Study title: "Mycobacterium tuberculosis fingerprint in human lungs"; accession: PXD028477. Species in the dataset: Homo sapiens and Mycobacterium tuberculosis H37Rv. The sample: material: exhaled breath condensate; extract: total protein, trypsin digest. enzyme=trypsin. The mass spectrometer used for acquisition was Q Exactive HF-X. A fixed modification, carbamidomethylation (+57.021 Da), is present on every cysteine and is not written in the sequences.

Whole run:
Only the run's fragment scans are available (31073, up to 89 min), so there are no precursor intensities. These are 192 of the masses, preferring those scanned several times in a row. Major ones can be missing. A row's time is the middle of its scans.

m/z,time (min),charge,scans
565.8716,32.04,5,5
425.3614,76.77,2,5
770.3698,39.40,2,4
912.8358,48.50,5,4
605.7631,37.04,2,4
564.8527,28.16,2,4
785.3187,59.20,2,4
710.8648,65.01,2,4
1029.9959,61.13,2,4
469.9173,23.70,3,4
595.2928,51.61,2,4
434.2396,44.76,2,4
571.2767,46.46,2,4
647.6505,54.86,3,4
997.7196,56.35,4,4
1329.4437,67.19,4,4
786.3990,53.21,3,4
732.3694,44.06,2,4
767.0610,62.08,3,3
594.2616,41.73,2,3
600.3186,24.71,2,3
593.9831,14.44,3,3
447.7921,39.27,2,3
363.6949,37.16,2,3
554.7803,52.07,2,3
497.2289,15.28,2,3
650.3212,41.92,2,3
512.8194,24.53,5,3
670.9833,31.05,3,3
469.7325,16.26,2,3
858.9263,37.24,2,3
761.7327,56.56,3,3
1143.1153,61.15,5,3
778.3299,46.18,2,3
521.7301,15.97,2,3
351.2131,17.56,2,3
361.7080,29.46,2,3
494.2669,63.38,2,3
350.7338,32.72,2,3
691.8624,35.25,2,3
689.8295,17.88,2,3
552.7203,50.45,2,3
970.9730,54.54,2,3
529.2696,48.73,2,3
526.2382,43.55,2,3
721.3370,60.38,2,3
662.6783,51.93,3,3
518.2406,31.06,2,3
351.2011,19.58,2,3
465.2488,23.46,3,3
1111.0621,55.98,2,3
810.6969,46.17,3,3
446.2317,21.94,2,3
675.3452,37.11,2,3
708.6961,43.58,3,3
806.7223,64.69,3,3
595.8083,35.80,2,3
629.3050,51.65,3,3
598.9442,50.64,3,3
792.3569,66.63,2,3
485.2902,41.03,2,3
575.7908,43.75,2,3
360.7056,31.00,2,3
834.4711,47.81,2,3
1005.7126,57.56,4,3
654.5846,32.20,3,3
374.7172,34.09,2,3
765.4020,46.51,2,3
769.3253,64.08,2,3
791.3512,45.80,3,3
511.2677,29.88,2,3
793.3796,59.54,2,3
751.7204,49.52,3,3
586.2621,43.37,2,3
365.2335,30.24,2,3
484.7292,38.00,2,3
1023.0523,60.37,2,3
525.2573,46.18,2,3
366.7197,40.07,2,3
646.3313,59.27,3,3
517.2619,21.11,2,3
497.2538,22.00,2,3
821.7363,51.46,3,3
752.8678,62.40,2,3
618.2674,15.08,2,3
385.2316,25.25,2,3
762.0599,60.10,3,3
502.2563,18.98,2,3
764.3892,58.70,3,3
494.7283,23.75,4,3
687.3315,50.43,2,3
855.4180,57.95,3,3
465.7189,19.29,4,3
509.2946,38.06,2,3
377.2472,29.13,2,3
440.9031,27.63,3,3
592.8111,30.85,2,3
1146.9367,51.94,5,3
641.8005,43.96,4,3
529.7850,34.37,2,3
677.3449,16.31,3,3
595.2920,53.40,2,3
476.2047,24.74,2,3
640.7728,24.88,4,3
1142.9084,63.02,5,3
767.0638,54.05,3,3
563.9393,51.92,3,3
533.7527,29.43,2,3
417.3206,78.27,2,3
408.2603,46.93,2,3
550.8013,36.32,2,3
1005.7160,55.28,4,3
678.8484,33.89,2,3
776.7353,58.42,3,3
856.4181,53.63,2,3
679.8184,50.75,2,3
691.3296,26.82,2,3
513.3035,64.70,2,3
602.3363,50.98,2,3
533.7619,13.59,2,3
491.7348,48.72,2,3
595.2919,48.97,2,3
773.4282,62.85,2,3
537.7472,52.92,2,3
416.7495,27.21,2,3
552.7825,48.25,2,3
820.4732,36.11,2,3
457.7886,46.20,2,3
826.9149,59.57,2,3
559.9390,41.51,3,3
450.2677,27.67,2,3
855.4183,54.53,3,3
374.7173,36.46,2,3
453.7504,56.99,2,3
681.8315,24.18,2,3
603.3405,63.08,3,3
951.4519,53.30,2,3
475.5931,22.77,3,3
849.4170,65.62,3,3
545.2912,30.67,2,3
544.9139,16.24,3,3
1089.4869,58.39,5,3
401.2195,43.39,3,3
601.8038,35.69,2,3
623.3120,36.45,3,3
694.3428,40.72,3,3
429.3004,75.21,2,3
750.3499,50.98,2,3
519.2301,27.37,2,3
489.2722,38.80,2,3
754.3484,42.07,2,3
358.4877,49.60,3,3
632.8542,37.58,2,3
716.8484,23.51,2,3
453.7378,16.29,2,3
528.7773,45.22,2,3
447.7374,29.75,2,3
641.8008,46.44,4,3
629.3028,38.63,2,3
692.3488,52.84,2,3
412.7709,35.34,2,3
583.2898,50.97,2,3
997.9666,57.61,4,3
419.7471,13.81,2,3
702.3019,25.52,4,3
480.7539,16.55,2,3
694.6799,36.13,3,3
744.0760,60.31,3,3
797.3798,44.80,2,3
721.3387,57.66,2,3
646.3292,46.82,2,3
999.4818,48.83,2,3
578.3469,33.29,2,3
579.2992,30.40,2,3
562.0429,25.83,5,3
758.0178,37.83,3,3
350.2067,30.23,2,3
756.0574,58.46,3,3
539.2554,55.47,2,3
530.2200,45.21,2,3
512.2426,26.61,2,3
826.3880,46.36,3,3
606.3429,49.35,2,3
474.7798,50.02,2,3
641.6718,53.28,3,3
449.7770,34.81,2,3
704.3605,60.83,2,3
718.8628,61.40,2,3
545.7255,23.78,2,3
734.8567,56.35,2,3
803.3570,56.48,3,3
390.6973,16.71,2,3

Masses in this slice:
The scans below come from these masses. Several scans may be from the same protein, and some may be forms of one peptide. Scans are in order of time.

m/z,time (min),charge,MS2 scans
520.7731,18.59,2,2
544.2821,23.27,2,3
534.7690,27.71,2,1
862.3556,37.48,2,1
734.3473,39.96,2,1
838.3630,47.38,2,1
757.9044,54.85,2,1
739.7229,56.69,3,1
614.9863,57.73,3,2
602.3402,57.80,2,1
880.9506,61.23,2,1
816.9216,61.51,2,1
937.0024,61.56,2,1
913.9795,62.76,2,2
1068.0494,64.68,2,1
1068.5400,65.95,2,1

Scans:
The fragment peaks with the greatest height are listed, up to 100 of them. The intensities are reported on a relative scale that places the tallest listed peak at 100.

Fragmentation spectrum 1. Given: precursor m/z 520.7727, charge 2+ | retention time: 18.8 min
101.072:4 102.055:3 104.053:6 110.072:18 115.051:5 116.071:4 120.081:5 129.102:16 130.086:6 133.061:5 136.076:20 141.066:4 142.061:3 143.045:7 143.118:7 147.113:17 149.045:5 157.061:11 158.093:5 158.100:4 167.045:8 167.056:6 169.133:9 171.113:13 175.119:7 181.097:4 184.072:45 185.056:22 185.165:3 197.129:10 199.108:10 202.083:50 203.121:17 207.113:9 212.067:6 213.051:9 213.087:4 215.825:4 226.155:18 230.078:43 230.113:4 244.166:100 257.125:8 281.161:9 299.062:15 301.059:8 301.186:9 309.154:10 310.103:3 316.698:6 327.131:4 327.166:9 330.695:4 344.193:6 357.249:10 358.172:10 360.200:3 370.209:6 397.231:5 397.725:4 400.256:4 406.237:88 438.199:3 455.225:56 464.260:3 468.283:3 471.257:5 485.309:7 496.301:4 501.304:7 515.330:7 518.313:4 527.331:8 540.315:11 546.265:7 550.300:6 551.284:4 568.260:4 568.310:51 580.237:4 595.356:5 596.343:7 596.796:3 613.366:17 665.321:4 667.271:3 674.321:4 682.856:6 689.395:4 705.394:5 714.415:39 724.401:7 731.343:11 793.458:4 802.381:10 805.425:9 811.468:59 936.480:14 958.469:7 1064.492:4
Candidate peptides:
- NDPTQQIPK (confidence 99%)
Peak identities: 147.113 -> y1+, 244.166 -> y2+, 357.249 -> y3+, 485.309 -> y4+, 613.366 -> y5+, 714.415 -> y6+, 811.468 -> y7+, 406.237 -> y7++, 230.078 -> b2+, 327.131 -> b3+, 129.102 -> y1-H2O+, 130.086 -> y1-NH3+, 226.155 -> y2-H2O+, 468.283 -> y4-NH3+, 596.343 -> y5-NH3+, 793.458 -> y7-H2O+, 397.231 -> y7-H2O++, 397.725 -> y7-NH3++, 212.067 -> b2-H2O+, 213.051 -> b2-NH3+, 310.103 -> b3-NH3+, 667.271 -> b6-NH3+, 202.083 -> a2+, 171.113 -> int PT-CO, 181.097 -> int PT-H2O, 199.108 -> int PT, 213.087 -> int DP, 230.113 -> int TQ, 257.125 -> int QQ, 309.154 -> int PTQ-H2O, 327.166 -> int PTQ, 358.172 -> int TQQ, 370.209 -> int QQI, 455.225 -> int PTQQ, 471.257 -> int TQQI, 568.310 -> int PTQQI, 101.072 -> immonium Q

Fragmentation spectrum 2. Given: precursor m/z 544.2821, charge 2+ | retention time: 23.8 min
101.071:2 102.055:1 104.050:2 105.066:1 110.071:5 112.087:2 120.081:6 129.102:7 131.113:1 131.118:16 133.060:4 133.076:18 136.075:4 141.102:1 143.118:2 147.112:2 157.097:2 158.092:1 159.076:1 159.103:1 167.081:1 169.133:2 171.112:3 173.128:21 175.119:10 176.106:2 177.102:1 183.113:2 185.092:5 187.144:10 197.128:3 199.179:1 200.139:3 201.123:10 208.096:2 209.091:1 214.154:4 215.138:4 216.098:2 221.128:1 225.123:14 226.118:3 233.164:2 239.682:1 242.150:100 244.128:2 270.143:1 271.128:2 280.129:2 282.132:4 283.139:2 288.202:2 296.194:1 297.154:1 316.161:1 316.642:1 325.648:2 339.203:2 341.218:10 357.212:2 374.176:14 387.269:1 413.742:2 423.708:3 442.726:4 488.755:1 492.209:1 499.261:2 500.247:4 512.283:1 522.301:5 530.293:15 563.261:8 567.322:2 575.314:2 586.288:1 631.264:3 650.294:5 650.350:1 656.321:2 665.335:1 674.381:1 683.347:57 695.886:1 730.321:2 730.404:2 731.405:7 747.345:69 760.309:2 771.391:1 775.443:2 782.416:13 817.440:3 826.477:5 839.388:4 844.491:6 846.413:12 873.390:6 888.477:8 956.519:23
Candidate peptides:
- LQVPSPSM(+15.99)GR (confidence 98%)
Peak identities: 175.119 -> y1+, 563.261 -> y5+, 282.132 -> y5++, 650.294 -> y6+, 325.648 -> y6++, 747.345 -> y7+, 374.176 -> y7++, 846.413 -> y8+, 423.708 -> y8++, 242.150 -> b2+, 341.218 -> b3+, 158.092 -> y1-NH3+, 499.261 -> y5-CH4SO+, 316.642 -> y6-H2O++, 683.347 -> y7-CH4SO+, 730.321 -> y7-NH3+, 782.416 -> y8-CH4SO+, 225.123 -> b2-NH3+, 839.388 -> b8-NH3+, 214.154 -> a2+, 512.283 -> precursor-CH4SO++, 157.097 -> int PS-CO, 167.081 -> int PS-H2O, 169.133 -> int VP-CO, 185.092 -> int PS, 197.128 -> int VP, 101.071 -> immonium Q, 112.087 -> immonium R-NH3

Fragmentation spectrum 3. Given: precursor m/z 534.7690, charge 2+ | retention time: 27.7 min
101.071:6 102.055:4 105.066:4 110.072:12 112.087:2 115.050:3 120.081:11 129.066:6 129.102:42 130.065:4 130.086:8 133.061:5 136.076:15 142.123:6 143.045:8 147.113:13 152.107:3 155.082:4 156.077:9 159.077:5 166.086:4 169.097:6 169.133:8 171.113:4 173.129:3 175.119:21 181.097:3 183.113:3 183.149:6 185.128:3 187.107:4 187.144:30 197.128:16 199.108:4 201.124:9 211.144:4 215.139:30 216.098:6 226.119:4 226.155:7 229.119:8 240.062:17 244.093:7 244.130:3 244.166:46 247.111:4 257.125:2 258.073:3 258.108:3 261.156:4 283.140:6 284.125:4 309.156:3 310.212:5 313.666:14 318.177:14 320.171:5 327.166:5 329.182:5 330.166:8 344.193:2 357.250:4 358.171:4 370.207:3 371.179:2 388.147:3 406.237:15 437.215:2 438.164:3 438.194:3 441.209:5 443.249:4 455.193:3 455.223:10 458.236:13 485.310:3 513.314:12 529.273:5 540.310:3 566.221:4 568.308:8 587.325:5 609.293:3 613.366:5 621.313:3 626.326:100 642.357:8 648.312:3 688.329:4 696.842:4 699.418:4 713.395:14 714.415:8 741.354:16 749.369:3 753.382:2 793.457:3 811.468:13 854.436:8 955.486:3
Against scan 1, this peptide measures about 27.99 Da heavier. Recurring here: scan 1's y1+, y2+, y3+, y4+, y5+, y6+, y7+ and y7++. Moved by the same mass: scan 1's b2+ to 258.073.
Candidate peptides:
- (+27.99)-NDPTQQIPK (confidence 85%)
Peak identities: 147.113 -> y1+, 244.166 -> y2+, 357.250 -> y3+, 485.310 -> y4+, 613.366 -> y5+, 714.415 -> y6+, 811.468 -> y7+, 406.237 -> y7++, 143.045 -> b1+, 258.073 -> b2+, 129.102 -> y1-H2O+, 130.086 -> y1-NH3+, 226.155 -> y2-H2O+, 793.457 -> y7-H2O+, 240.062 -> b2-H2O+, 438.164 -> b4-H2O+, 566.221 -> b5-H2O+, 115.050 -> a1+, 101.071 -> immonium Q

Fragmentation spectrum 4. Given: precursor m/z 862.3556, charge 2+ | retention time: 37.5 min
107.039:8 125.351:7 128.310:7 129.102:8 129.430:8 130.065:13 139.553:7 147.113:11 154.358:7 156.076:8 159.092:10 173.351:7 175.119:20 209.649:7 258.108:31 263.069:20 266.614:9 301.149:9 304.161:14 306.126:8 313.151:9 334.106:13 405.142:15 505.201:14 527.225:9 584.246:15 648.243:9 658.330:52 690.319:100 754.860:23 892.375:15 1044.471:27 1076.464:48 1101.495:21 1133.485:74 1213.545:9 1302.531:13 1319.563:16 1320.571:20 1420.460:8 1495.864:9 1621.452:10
Candidate peptides:
- AADM(+15.99)WGPSSDPAW(+31.99)ER (confidence 85%)
Peak identities: 175.119 -> y1+, 304.161 -> y2+, 690.319 -> y5+, 892.375 -> y7+, 1076.464 -> y9+, 1133.485 -> y10+, 1319.563 -> y11+, 258.108 -> b3+, 405.142 -> b4+, 648.243 -> b6+, 505.201 -> y3-NH3+, 1302.531 -> y11-NH3+, 527.225 -> b5-CH4SO+, 584.246 -> b6-CH4SO+, 263.069 -> int DM(+15.99), 334.106 -> int ADM(+15.99), 159.092 -> immonium W, 1320.571 -> y11+ isotope

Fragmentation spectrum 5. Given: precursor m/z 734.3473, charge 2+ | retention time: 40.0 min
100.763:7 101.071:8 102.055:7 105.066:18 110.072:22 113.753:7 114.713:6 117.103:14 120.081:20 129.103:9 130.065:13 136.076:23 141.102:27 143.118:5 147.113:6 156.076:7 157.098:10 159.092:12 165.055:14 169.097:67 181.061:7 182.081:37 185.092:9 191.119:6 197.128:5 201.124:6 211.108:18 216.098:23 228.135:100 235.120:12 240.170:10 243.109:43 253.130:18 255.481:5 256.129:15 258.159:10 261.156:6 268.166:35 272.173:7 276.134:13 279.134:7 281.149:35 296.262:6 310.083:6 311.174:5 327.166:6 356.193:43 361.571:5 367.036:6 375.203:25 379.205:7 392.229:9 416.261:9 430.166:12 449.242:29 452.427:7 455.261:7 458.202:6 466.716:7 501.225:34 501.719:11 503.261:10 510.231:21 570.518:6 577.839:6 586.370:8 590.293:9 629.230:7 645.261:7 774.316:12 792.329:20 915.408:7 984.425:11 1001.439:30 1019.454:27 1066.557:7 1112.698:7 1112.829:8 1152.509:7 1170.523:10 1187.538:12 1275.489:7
Candidate peptides:
- VQFQSGGNNSPAVY (confidence 99%)
Peak identities: 182.081 -> y1+, 281.149 -> y2+, 449.242 -> y4+, 228.135 -> b2+, 375.203 -> b3+, 503.261 -> b4+, 590.293 -> b5+, 1019.454 -> b10+, 1187.538 -> b12+, 211.108 -> b2-NH3+, 1001.439 -> b10-H2O+, 1170.523 -> b12-NH3+, 256.129 -> int SPA, 268.166 -> int PAV, 101.071 -> immonium Q, 120.081 -> immonium F, 136.076 -> immonium Y

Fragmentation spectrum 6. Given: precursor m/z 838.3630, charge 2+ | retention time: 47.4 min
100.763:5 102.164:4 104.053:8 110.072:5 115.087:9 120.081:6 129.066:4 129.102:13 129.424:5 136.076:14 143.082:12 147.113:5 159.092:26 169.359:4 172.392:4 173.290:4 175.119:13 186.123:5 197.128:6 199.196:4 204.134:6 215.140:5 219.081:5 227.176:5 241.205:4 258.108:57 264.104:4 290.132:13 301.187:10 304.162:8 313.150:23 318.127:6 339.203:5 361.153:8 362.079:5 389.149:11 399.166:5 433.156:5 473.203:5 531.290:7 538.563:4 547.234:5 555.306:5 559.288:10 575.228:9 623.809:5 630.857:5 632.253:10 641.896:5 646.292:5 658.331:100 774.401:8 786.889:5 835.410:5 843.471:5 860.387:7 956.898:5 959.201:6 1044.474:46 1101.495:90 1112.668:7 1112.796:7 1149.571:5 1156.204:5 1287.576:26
Compared with scan 4, the neutral mass is about 47.99 Da lighter. The peaks in common include that scan's b3+, y1+ and y2+.
Candidate peptides:
- AADMWGPSSDPAWER (confidence 99%)
Peak identities: 175.119 -> y1+, 304.162 -> y2+, 658.331 -> y5+, 860.387 -> y7+, 1044.474 -> y9+, 1101.495 -> y10+, 1287.576 -> y11+, 143.082 -> b2+, 258.108 -> b3+, 389.149 -> b4+, 575.228 -> b5+, 632.253 -> b6+, 115.087 -> a2+, 361.153 -> a4+, 547.234 -> a5+, 290.132 -> int MW-CO, 318.127 -> int MW, 433.156 -> int DMW, 104.053 -> immonium M, 159.092 -> immonium W

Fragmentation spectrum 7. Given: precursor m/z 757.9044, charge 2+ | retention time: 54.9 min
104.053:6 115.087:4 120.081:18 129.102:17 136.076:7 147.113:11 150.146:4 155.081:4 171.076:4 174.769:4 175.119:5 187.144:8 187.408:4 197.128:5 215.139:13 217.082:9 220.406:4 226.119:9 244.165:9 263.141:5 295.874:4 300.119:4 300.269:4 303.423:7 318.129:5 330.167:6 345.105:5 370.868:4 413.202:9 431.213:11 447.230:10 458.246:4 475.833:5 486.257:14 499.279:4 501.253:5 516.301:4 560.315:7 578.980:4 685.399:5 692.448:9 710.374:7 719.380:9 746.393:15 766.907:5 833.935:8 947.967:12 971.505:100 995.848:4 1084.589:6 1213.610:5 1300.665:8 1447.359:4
Candidate peptides:
- LTSELPQWLSANR (confidence 99%)
Peak identities: 175.119 -> y1+, 447.230 -> y4+, 560.315 -> y5+, 746.393 -> y6+, 971.505 -> y8+, 486.257 -> y8++, 1084.589 -> y9+, 1300.665 -> y11+, 215.139 -> b2+, 431.213 -> b4+, 197.128 -> b2-H2O+, 413.202 -> b4-H2O+, 187.144 -> a2+, 217.082 -> int SE, 226.119 -> int PQ, 300.119 -> int TSE-H2O, 318.129 -> int TSE, 330.167 -> int SEL

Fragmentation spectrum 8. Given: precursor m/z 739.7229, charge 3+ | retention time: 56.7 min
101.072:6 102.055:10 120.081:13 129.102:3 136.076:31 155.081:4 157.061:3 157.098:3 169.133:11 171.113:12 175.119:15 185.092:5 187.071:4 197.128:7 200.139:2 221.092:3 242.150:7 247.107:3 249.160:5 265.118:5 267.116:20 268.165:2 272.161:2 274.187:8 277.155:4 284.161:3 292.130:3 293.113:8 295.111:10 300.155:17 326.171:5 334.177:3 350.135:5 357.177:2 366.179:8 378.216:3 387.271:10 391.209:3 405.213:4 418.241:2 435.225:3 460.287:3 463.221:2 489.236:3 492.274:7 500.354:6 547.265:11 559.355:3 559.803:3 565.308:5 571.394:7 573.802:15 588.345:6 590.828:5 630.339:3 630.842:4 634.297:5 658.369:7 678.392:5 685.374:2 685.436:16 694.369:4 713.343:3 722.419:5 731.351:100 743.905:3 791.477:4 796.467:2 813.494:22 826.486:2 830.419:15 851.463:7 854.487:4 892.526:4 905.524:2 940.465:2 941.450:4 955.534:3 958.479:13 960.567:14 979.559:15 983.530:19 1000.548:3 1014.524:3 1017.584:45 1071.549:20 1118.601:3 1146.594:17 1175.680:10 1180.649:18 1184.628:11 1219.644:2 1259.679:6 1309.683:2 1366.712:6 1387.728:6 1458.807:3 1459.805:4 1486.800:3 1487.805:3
Candidate peptides:
- FSRPGLPVEYLQVPSPSMGR (confidence 99%)
Peak identities: 175.119 -> y1+, 547.265 -> y5+, 634.297 -> y6+, 731.351 -> y7+, 366.179 -> y7++, 830.419 -> y8+, 958.479 -> y9+, 391.209 -> b3+, 658.369 -> b6+, 378.216 -> b7++, 854.487 -> b8+, 983.530 -> b9+, 492.274 -> b9++, 1146.594 -> b10+, 573.802 -> b10++, 1259.679 -> b11+, 630.339 -> b11++, 1387.728 -> b12+, 694.369 -> b12++, 1486.800 -> b13+, 743.905 -> b13++, 713.343 -> y7-H2O+, 357.177 -> y7-H2O++, 940.465 -> y9-H2O+, 941.450 -> y9-NH3+, 685.374 -> b12-H2O++, 955.534 -> a9+, 1118.601 -> a10+, 1458.807 -> a13+, 155.081 -> int PG, 157.098 -> int PS-CO, 169.133 -> int PV-CO, 185.092 -> int PS, 197.128 -> int PV, 242.150 -> int LQ, 249.160 -> int YL-CO, 265.118 -> int EY-CO, 268.165 -> int PGL, 277.155 -> int YL, 284.161 -> int VPS, 293.113 -> int EY, 326.171 -> int PVE, 405.213 -> int YLQ, 489.236 -> int PVEY, 101.072 -> immonium Q, 102.055 -> immonium E, 120.081 -> immonium F, 136.076 -> immonium Y, 630.842 -> b11++ isotope, 1459.805 -> a13+ isotope, 1487.805 -> b13+ isotope
Probably co-isolated: LGEYGFQNALIVR (2+, m/z 740.41): 171.113 -> b2+, 274.187 -> y2+, 300.155 -> b3+, 387.271 -> y3+, 463.221 -> b4+, 500.354 -> y4+, 571.394 -> y5+, 685.436 -> y6+, 813.494 -> y7+, 960.567 -> y8+, 1017.584 -> y9+, 1180.649 -> y10+, 1309.683 -> y11+, 1366.712 -> y12+

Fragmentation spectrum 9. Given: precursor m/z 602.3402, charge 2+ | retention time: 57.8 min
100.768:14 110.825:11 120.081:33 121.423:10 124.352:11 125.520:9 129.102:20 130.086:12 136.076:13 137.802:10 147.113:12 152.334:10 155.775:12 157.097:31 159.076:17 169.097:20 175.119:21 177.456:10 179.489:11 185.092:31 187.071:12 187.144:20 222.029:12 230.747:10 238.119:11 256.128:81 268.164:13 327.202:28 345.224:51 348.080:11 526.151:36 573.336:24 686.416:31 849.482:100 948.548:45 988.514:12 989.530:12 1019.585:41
Candidate peptides:
- SPAVYLLDGLR (confidence 99%)
Peak identities: 175.119 -> y1+, 345.224 -> y3+, 573.336 -> y5+, 686.416 -> y6+, 849.482 -> y7+, 948.548 -> y8+, 1019.585 -> y9+, 185.092 -> b2+, 256.128 -> b3+, 238.119 -> b3-H2O+, 157.097 -> a2+, 169.097 -> int PA, 268.164 -> int PAV, 136.076 -> immonium Y

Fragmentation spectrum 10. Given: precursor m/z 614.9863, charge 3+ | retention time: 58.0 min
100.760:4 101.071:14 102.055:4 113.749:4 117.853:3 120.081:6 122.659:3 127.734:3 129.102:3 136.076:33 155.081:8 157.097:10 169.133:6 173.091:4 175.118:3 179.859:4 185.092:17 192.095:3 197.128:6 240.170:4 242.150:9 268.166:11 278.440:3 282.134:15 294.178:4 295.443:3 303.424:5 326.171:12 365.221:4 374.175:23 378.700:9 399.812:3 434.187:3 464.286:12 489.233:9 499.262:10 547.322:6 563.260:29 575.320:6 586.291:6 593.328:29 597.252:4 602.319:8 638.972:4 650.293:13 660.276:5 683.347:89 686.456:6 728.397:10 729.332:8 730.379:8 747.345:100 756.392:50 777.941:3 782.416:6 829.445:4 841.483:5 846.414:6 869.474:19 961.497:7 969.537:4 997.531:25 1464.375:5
Compared with scan 2, this peptide measures about 755.39 Da heavier. Shared peaks include scan 2's y1+, y5+, y5++, y6+, y7+, y7++ and y8+. Moved by the same mass: that scan's b2+ to 997.531 (b9+ here).
Candidate peptides:
- PGLPVEYLQVPSPSM(+15.99)GR (confidence 98%)
Peak identities: 175.118 -> y1+, 563.260 -> y5+, 282.134 -> y5++, 650.293 -> y6+, 747.345 -> y7+, 374.175 -> y7++, 846.414 -> y8+, 155.081 -> b2+, 268.166 -> b3+, 365.221 -> b4+, 464.286 -> b5+, 593.328 -> b6+, 756.392 -> b7+, 869.474 -> b8+, 997.531 -> b9+, 499.262 -> y5-CH4SO+, 586.291 -> y6-CH4SO+, 683.347 -> y7-CH4SO+, 729.332 -> y7-H2O+, 782.416 -> y8-CH4SO+, 575.320 -> b6-H2O+, 240.170 -> a3+, 728.397 -> a7+, 841.483 -> a8+, 969.537 -> a9+, 157.097 -> int PS-CO, 169.133 -> int PV-CO, 185.092 -> int PS, 197.128 -> int PV, 242.150 -> int LQ, 326.171 -> int PVE, 489.233 -> int PVEY, 602.319 -> int PVEYL, 730.379 -> int PVEYLQ, 101.071 -> immonium Q, 102.055 -> immonium E, 136.076 -> immonium Y

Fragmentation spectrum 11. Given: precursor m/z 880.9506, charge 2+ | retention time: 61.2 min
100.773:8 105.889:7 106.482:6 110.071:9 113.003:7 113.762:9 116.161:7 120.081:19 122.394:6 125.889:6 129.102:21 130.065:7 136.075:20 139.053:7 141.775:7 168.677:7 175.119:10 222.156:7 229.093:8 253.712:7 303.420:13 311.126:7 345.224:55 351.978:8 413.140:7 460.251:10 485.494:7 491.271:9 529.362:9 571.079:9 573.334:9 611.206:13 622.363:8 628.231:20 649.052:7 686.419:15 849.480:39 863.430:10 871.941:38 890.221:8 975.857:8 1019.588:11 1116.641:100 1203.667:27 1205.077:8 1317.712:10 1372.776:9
Relative to scan 9, this peptide measures about 557.22 Da heavier. The peaks in common include scan 9's y1+, y3+, y5+, y6+, y7+ and y9+.
Candidate peptides:
- QSGGNNSPAVYLLDGLR (confidence 99%)
Peak identities: 175.119 -> y1+, 345.224 -> y3+, 460.251 -> y4+, 573.334 -> y5+, 686.419 -> y6+, 849.480 -> y7+, 1019.588 -> y9+, 1116.641 -> y10+, 1203.667 -> y11+, 1317.712 -> y12+, 628.231 -> b7-NH3+, 871.941 -> precursor-H2O++, 229.093 -> int NN, 136.075 -> immonium Y

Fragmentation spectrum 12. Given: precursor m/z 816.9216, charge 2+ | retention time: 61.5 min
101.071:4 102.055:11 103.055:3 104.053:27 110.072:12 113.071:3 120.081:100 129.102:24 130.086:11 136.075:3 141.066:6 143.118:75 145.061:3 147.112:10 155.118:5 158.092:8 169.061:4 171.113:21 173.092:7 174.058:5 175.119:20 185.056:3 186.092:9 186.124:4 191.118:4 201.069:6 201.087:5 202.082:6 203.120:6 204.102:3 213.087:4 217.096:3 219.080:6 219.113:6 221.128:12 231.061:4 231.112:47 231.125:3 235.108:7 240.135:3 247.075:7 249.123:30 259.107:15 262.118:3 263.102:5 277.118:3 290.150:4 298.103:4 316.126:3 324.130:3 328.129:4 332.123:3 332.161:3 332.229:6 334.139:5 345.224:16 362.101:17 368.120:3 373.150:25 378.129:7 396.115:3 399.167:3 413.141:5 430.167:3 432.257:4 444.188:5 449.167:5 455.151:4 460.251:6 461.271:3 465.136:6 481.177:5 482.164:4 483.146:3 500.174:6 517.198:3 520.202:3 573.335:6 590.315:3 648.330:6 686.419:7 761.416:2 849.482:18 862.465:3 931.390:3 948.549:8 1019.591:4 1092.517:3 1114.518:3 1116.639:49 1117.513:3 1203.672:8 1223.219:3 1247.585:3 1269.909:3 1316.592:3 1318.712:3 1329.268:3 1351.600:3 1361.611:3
Relative to scan 11, the neutral mass is about 128.06 Da lighter. Recurring here: scan 11's y3+, y4+, y5+, y6+, y7+, y9+, y10+ and y11+.
Candidate peptides:
- SGGNNSPAVYLLDGLR (confidence 99%)
Peak identities: 175.119 -> y1+, 345.224 -> y3+, 460.251 -> y4+, 573.335 -> y5+, 686.419 -> y6+, 849.482 -> y7+, 948.549 -> y8+, 1019.591 -> y9+, 1116.639 -> y10+, 1203.672 -> y11+, 145.061 -> b2+, 202.082 -> b3+, 316.126 -> b4+, 430.167 -> b5+, 517.198 -> b6+, 158.092 -> y1-NH3+, 413.141 -> b5-NH3+, 500.174 -> b6-NH3+, 136.075 -> immonium Y

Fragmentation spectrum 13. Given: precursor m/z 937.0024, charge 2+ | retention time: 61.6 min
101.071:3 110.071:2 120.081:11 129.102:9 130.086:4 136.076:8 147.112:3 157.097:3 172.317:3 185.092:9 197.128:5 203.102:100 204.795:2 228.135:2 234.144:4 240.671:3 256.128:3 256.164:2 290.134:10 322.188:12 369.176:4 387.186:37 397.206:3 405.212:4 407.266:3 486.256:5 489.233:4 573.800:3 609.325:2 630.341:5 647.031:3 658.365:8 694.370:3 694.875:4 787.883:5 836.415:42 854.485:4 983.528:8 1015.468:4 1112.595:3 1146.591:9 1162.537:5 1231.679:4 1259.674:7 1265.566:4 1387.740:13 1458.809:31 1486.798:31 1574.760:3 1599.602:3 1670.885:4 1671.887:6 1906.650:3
Compared with scan 8, the neutral mass is about 344.16 Da lighter. The peaks in common include that scan's b9+, b10+, b10++, b11+, b11++, b12+, b12++ and b13+. Moved by the same mass: scan 8's y5+ to 203.102 (y2+ here), y6+ to 290.134 (y3+ here), y7+ to 387.186 (y4+ here), y8+ to 486.256 (y5+ here).
Candidate peptides:
- FSRPGLPVEYLQVPSPS (confidence 90%)
Peak identities: 203.102 -> y2+, 290.134 -> y3+, 387.186 -> y4+, 486.256 -> y5+, 658.365 -> b6+, 854.485 -> b8+, 983.528 -> b9+, 1146.591 -> b10+, 573.800 -> b10++, 1259.674 -> b11+, 630.341 -> b11++, 1387.740 -> b12+, 694.370 -> b12++, 1486.798 -> b13+, 1670.885 -> b15+, 185.092 -> y2-H2O+, 369.176 -> y4-H2O+, 1231.679 -> a11+, 1458.809 -> a13+, 197.128 -> int PV, 228.135 -> int QV, 405.212 -> int YLQ, 489.233 -> int PVEY, 101.071 -> immonium Q, 120.081 -> immonium F, 136.076 -> immonium Y, 694.875 -> b12++ isotope, 1671.887 -> b15+ isotope

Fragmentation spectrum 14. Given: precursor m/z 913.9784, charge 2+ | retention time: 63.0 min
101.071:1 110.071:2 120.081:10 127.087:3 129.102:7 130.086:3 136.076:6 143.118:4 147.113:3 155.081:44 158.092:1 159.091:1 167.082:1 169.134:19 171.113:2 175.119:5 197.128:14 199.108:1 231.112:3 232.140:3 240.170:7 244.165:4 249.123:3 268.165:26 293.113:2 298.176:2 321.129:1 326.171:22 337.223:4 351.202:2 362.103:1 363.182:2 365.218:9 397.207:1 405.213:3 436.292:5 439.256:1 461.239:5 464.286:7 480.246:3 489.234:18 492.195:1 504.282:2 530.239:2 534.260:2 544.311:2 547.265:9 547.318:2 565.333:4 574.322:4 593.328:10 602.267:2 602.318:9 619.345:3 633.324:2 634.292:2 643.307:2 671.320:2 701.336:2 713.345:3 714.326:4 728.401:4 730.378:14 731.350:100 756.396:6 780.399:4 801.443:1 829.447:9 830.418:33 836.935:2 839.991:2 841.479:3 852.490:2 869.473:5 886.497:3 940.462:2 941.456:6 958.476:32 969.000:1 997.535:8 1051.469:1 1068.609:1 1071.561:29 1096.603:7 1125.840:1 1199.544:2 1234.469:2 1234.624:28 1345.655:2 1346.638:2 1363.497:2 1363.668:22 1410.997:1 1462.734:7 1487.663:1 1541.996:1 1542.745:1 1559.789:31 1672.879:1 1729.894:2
Relative to scan 10, the neutral mass is about 15.99 Da lighter. Recurring here: that scan's b3+, b4+, b5+, b6+, b7+, b8+, b9+ and y1+. Moved by the same mass: that scan's y5+ to 547.265, y6+ to 634.292, y7+ to 731.350, y8+ to 830.418.
Candidate peptides:
- PGLPVEYLQVPSPSMGR (confidence 99%)
Peak identities: 175.119 -> y1+, 232.140 -> y2+, 363.182 -> y3+, 547.265 -> y5+, 634.292 -> y6+, 731.350 -> y7+, 830.418 -> y8+, 958.476 -> y9+, 1071.561 -> y10+, 1234.624 -> y11+, 1363.668 -> y12+, 1462.734 -> y13+, 1559.789 -> y14+, 780.399 -> y14++, 1672.879 -> y15+, 836.935 -> y15++, 1729.894 -> y16+, 155.081 -> b2+, 268.165 -> b3+, 365.218 -> b4+, 464.286 -> b5+, 593.328 -> b6+, 756.396 -> b7+, 869.473 -> b8+, 997.535 -> b9+, 1096.603 -> b10+, 158.092 -> y1-NH3+, 530.239 -> y5-NH3+, 713.345 -> y7-H2O+, 714.326 -> y7-NH3+, 940.462 -> y9-H2O+, 941.456 -> y9-NH3+, 1345.655 -> y12-H2O+, 1346.638 -> y12-NH3+, 127.087 -> a2+, 240.170 -> a3+, 337.223 -> a4+, 436.292 -> a5+, 565.333 -> a6+, 728.401 -> a7+, 841.479 -> a8+, 1068.609 -> a10+, 143.118 -> int GL-CO, 169.134 -> int PV-CO, 171.113 -> int GL, 197.128 -> int PV, 293.113 -> int EY, 326.171 -> int PVE, 405.213 -> int YLQ, 439.256 -> int LPVE, 489.234 -> int PVEY, 504.282 -> int YLQV, 602.318 -> int PVEYL, 730.378 -> int PVEYLQ, 101.071 -> immonium Q, 136.076 -> immonium Y

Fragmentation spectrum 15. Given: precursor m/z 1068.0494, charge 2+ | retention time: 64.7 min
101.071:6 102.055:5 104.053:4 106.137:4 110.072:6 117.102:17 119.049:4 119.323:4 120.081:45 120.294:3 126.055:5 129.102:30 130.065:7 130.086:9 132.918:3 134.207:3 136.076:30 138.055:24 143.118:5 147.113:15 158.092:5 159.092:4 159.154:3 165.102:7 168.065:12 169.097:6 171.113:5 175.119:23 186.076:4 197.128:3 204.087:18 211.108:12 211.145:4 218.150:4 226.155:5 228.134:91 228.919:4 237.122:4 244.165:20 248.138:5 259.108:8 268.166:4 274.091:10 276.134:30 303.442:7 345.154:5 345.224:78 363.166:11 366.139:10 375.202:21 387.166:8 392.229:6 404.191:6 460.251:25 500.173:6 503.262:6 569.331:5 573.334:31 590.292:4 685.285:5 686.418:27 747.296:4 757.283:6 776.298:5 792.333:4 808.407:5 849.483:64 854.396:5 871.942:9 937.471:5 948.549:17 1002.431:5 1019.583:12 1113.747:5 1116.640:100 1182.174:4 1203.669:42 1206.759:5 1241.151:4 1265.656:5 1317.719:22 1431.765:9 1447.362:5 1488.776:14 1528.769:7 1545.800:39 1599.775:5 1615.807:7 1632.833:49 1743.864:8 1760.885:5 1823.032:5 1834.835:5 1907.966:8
Relative to scan 11, the neutral mass is about 374.20 Da heavier. Shared peaks include scan 11's y4+, y5+, y6+, y7+, y9+, y10+, y11+ and y12+.
Candidate peptides:
- VQFQSGGNNSPAVYLLDGLR (confidence 99%)
Peak identities: 175.119 -> y1+, 345.224 -> y3+, 460.251 -> y4+, 573.334 -> y5+, 686.418 -> y6+, 849.483 -> y7+, 948.549 -> y8+, 1019.583 -> y9+, 1116.640 -> y10+, 1203.669 -> y11+, 1317.719 -> y12+, 1431.765 -> y13+, 1488.776 -> y14+, 1545.800 -> y15+, 1632.833 -> y16+, 1760.885 -> y17+, 1907.966 -> y18+, 228.134 -> b2+, 375.202 -> b3+, 503.262 -> b4+, 590.292 -> b5+, 158.092 -> y1-NH3+, 1528.769 -> y15-NH3+, 1615.807 -> y16-NH3+, 808.407 -> y16-NH3++, 1743.864 -> y17-NH3+, 871.942 -> y17-H2O++, 211.108 -> b2-NH3+, 1002.431 -> b10-NH3+, 143.118 -> int AV-CO, 169.097 -> int PA, 171.113 -> int AV, 248.138 -> int QF-CO, 268.166 -> int PAV, 276.134 -> int QF, 345.154 -> int FQS-H2O, 363.166 -> int FQS, 404.191 -> int QFQ, 101.071 -> immonium Q, 120.081 -> immonium F, 136.076 -> immonium Y

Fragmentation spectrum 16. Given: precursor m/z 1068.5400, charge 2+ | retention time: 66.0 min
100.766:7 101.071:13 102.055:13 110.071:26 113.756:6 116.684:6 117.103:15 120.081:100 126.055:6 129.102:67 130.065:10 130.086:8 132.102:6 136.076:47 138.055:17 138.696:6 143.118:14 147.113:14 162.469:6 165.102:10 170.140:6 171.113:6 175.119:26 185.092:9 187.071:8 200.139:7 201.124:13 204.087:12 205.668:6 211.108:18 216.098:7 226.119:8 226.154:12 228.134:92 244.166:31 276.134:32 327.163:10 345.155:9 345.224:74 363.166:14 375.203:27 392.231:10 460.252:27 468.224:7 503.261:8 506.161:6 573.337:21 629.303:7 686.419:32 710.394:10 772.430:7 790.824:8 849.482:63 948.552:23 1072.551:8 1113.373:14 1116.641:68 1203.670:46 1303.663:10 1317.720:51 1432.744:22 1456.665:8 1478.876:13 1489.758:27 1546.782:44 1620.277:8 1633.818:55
Against scan 15, this peptide measures about 0.98 Da heavier. Recurring here: scan 15's y4+, y5+, y6+, y7+, y8+, y10+, y11+ and y12+. Shifted by that mass: scan 15's y13+ to 1432.744, y14+ to 1489.758, y15+ to 1546.782, y16+ to 1633.818.
Candidate peptides:
- VQFQSGGN(+0.98)NSPAVYLLDGLR (confidence 95%)
Peak identities: 175.119 -> y1+, 345.224 -> y3+, 460.252 -> y4+, 573.337 -> y5+, 686.419 -> y6+, 849.482 -> y7+, 948.552 -> y8+, 1116.641 -> y10+, 1203.670 -> y11+, 1317.720 -> y12+, 1432.744 -> y13+, 1489.758 -> y14+, 1546.782 -> y15+, 1633.818 -> y16+, 228.134 -> b2+, 375.203 -> b3+, 503.261 -> b4+, 211.108 -> b2-NH3+, 629.303 -> b6-H2O+, 200.139 -> a2+, 143.118 -> int AV-CO, 171.113 -> int AV, 185.092 -> int SP, 216.098 -> int QS, 276.134 -> int QF, 345.155 -> int FQS-H2O, 363.166 -> int FQS, 101.071 -> immonium Q, 120.081 -> immonium F, 136.076 -> immonium Y

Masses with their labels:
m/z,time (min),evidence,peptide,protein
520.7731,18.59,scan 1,NDPTQQIPK,fbpB
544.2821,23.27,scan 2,LQVPSPSM(+15.99)GR,fbpB (or a close relative)
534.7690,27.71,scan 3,(+27.99)-NDPTQQIPK,fbpB
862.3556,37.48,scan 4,AADM(+15.99)WGPSSDPAW(+31.99)ER,fbpB
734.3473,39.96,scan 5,VQFQSGGNNSPAVY,fbpB
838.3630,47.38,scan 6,AADMWGPSSDPAWER,fbpB
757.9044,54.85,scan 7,LTSELPQWLSANR,fbpB
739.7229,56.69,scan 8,FSRPGLPVEYLQVPSPSMGR,fbpB (or a close relative)
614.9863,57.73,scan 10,PGLPVEYLQVPSPSM(+15.99)GR,fbpB (or a close relative)
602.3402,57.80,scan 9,SPAVYLLDGLR,fbpB
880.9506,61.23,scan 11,QSGGNNSPAVYLLDGLR,fbpB
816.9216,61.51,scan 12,SGGNNSPAVYLLDGLR,fbpB
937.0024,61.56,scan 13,FSRPGLPVEYLQVPSPS,fbpB (or a close relative)
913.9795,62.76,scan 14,PGLPVEYLQVPSPSMGR,fbpB (or a close relative)
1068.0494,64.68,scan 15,VQFQSGGNNSPAVYLLDGLR,fbpB
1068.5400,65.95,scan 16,VQFQSGGN(+0.98)NSPAVYLLDGLR,fbpB

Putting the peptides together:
- Scans 1, 2, 3, 4, 5, 6, 7, 8, 9, 10, 11, 12, 13, 14, 15 and 16: 12 peptides of Diacylglycerol acyltransferase/mycolyltransferase Ag85B (fbpB, P9WQP1, Mycobacterium tuberculosis). These scans cover residues 41-60, 64-83, 141-153 and 216-239 of its 325 residues. 4 of the peptides could also come from a close relative.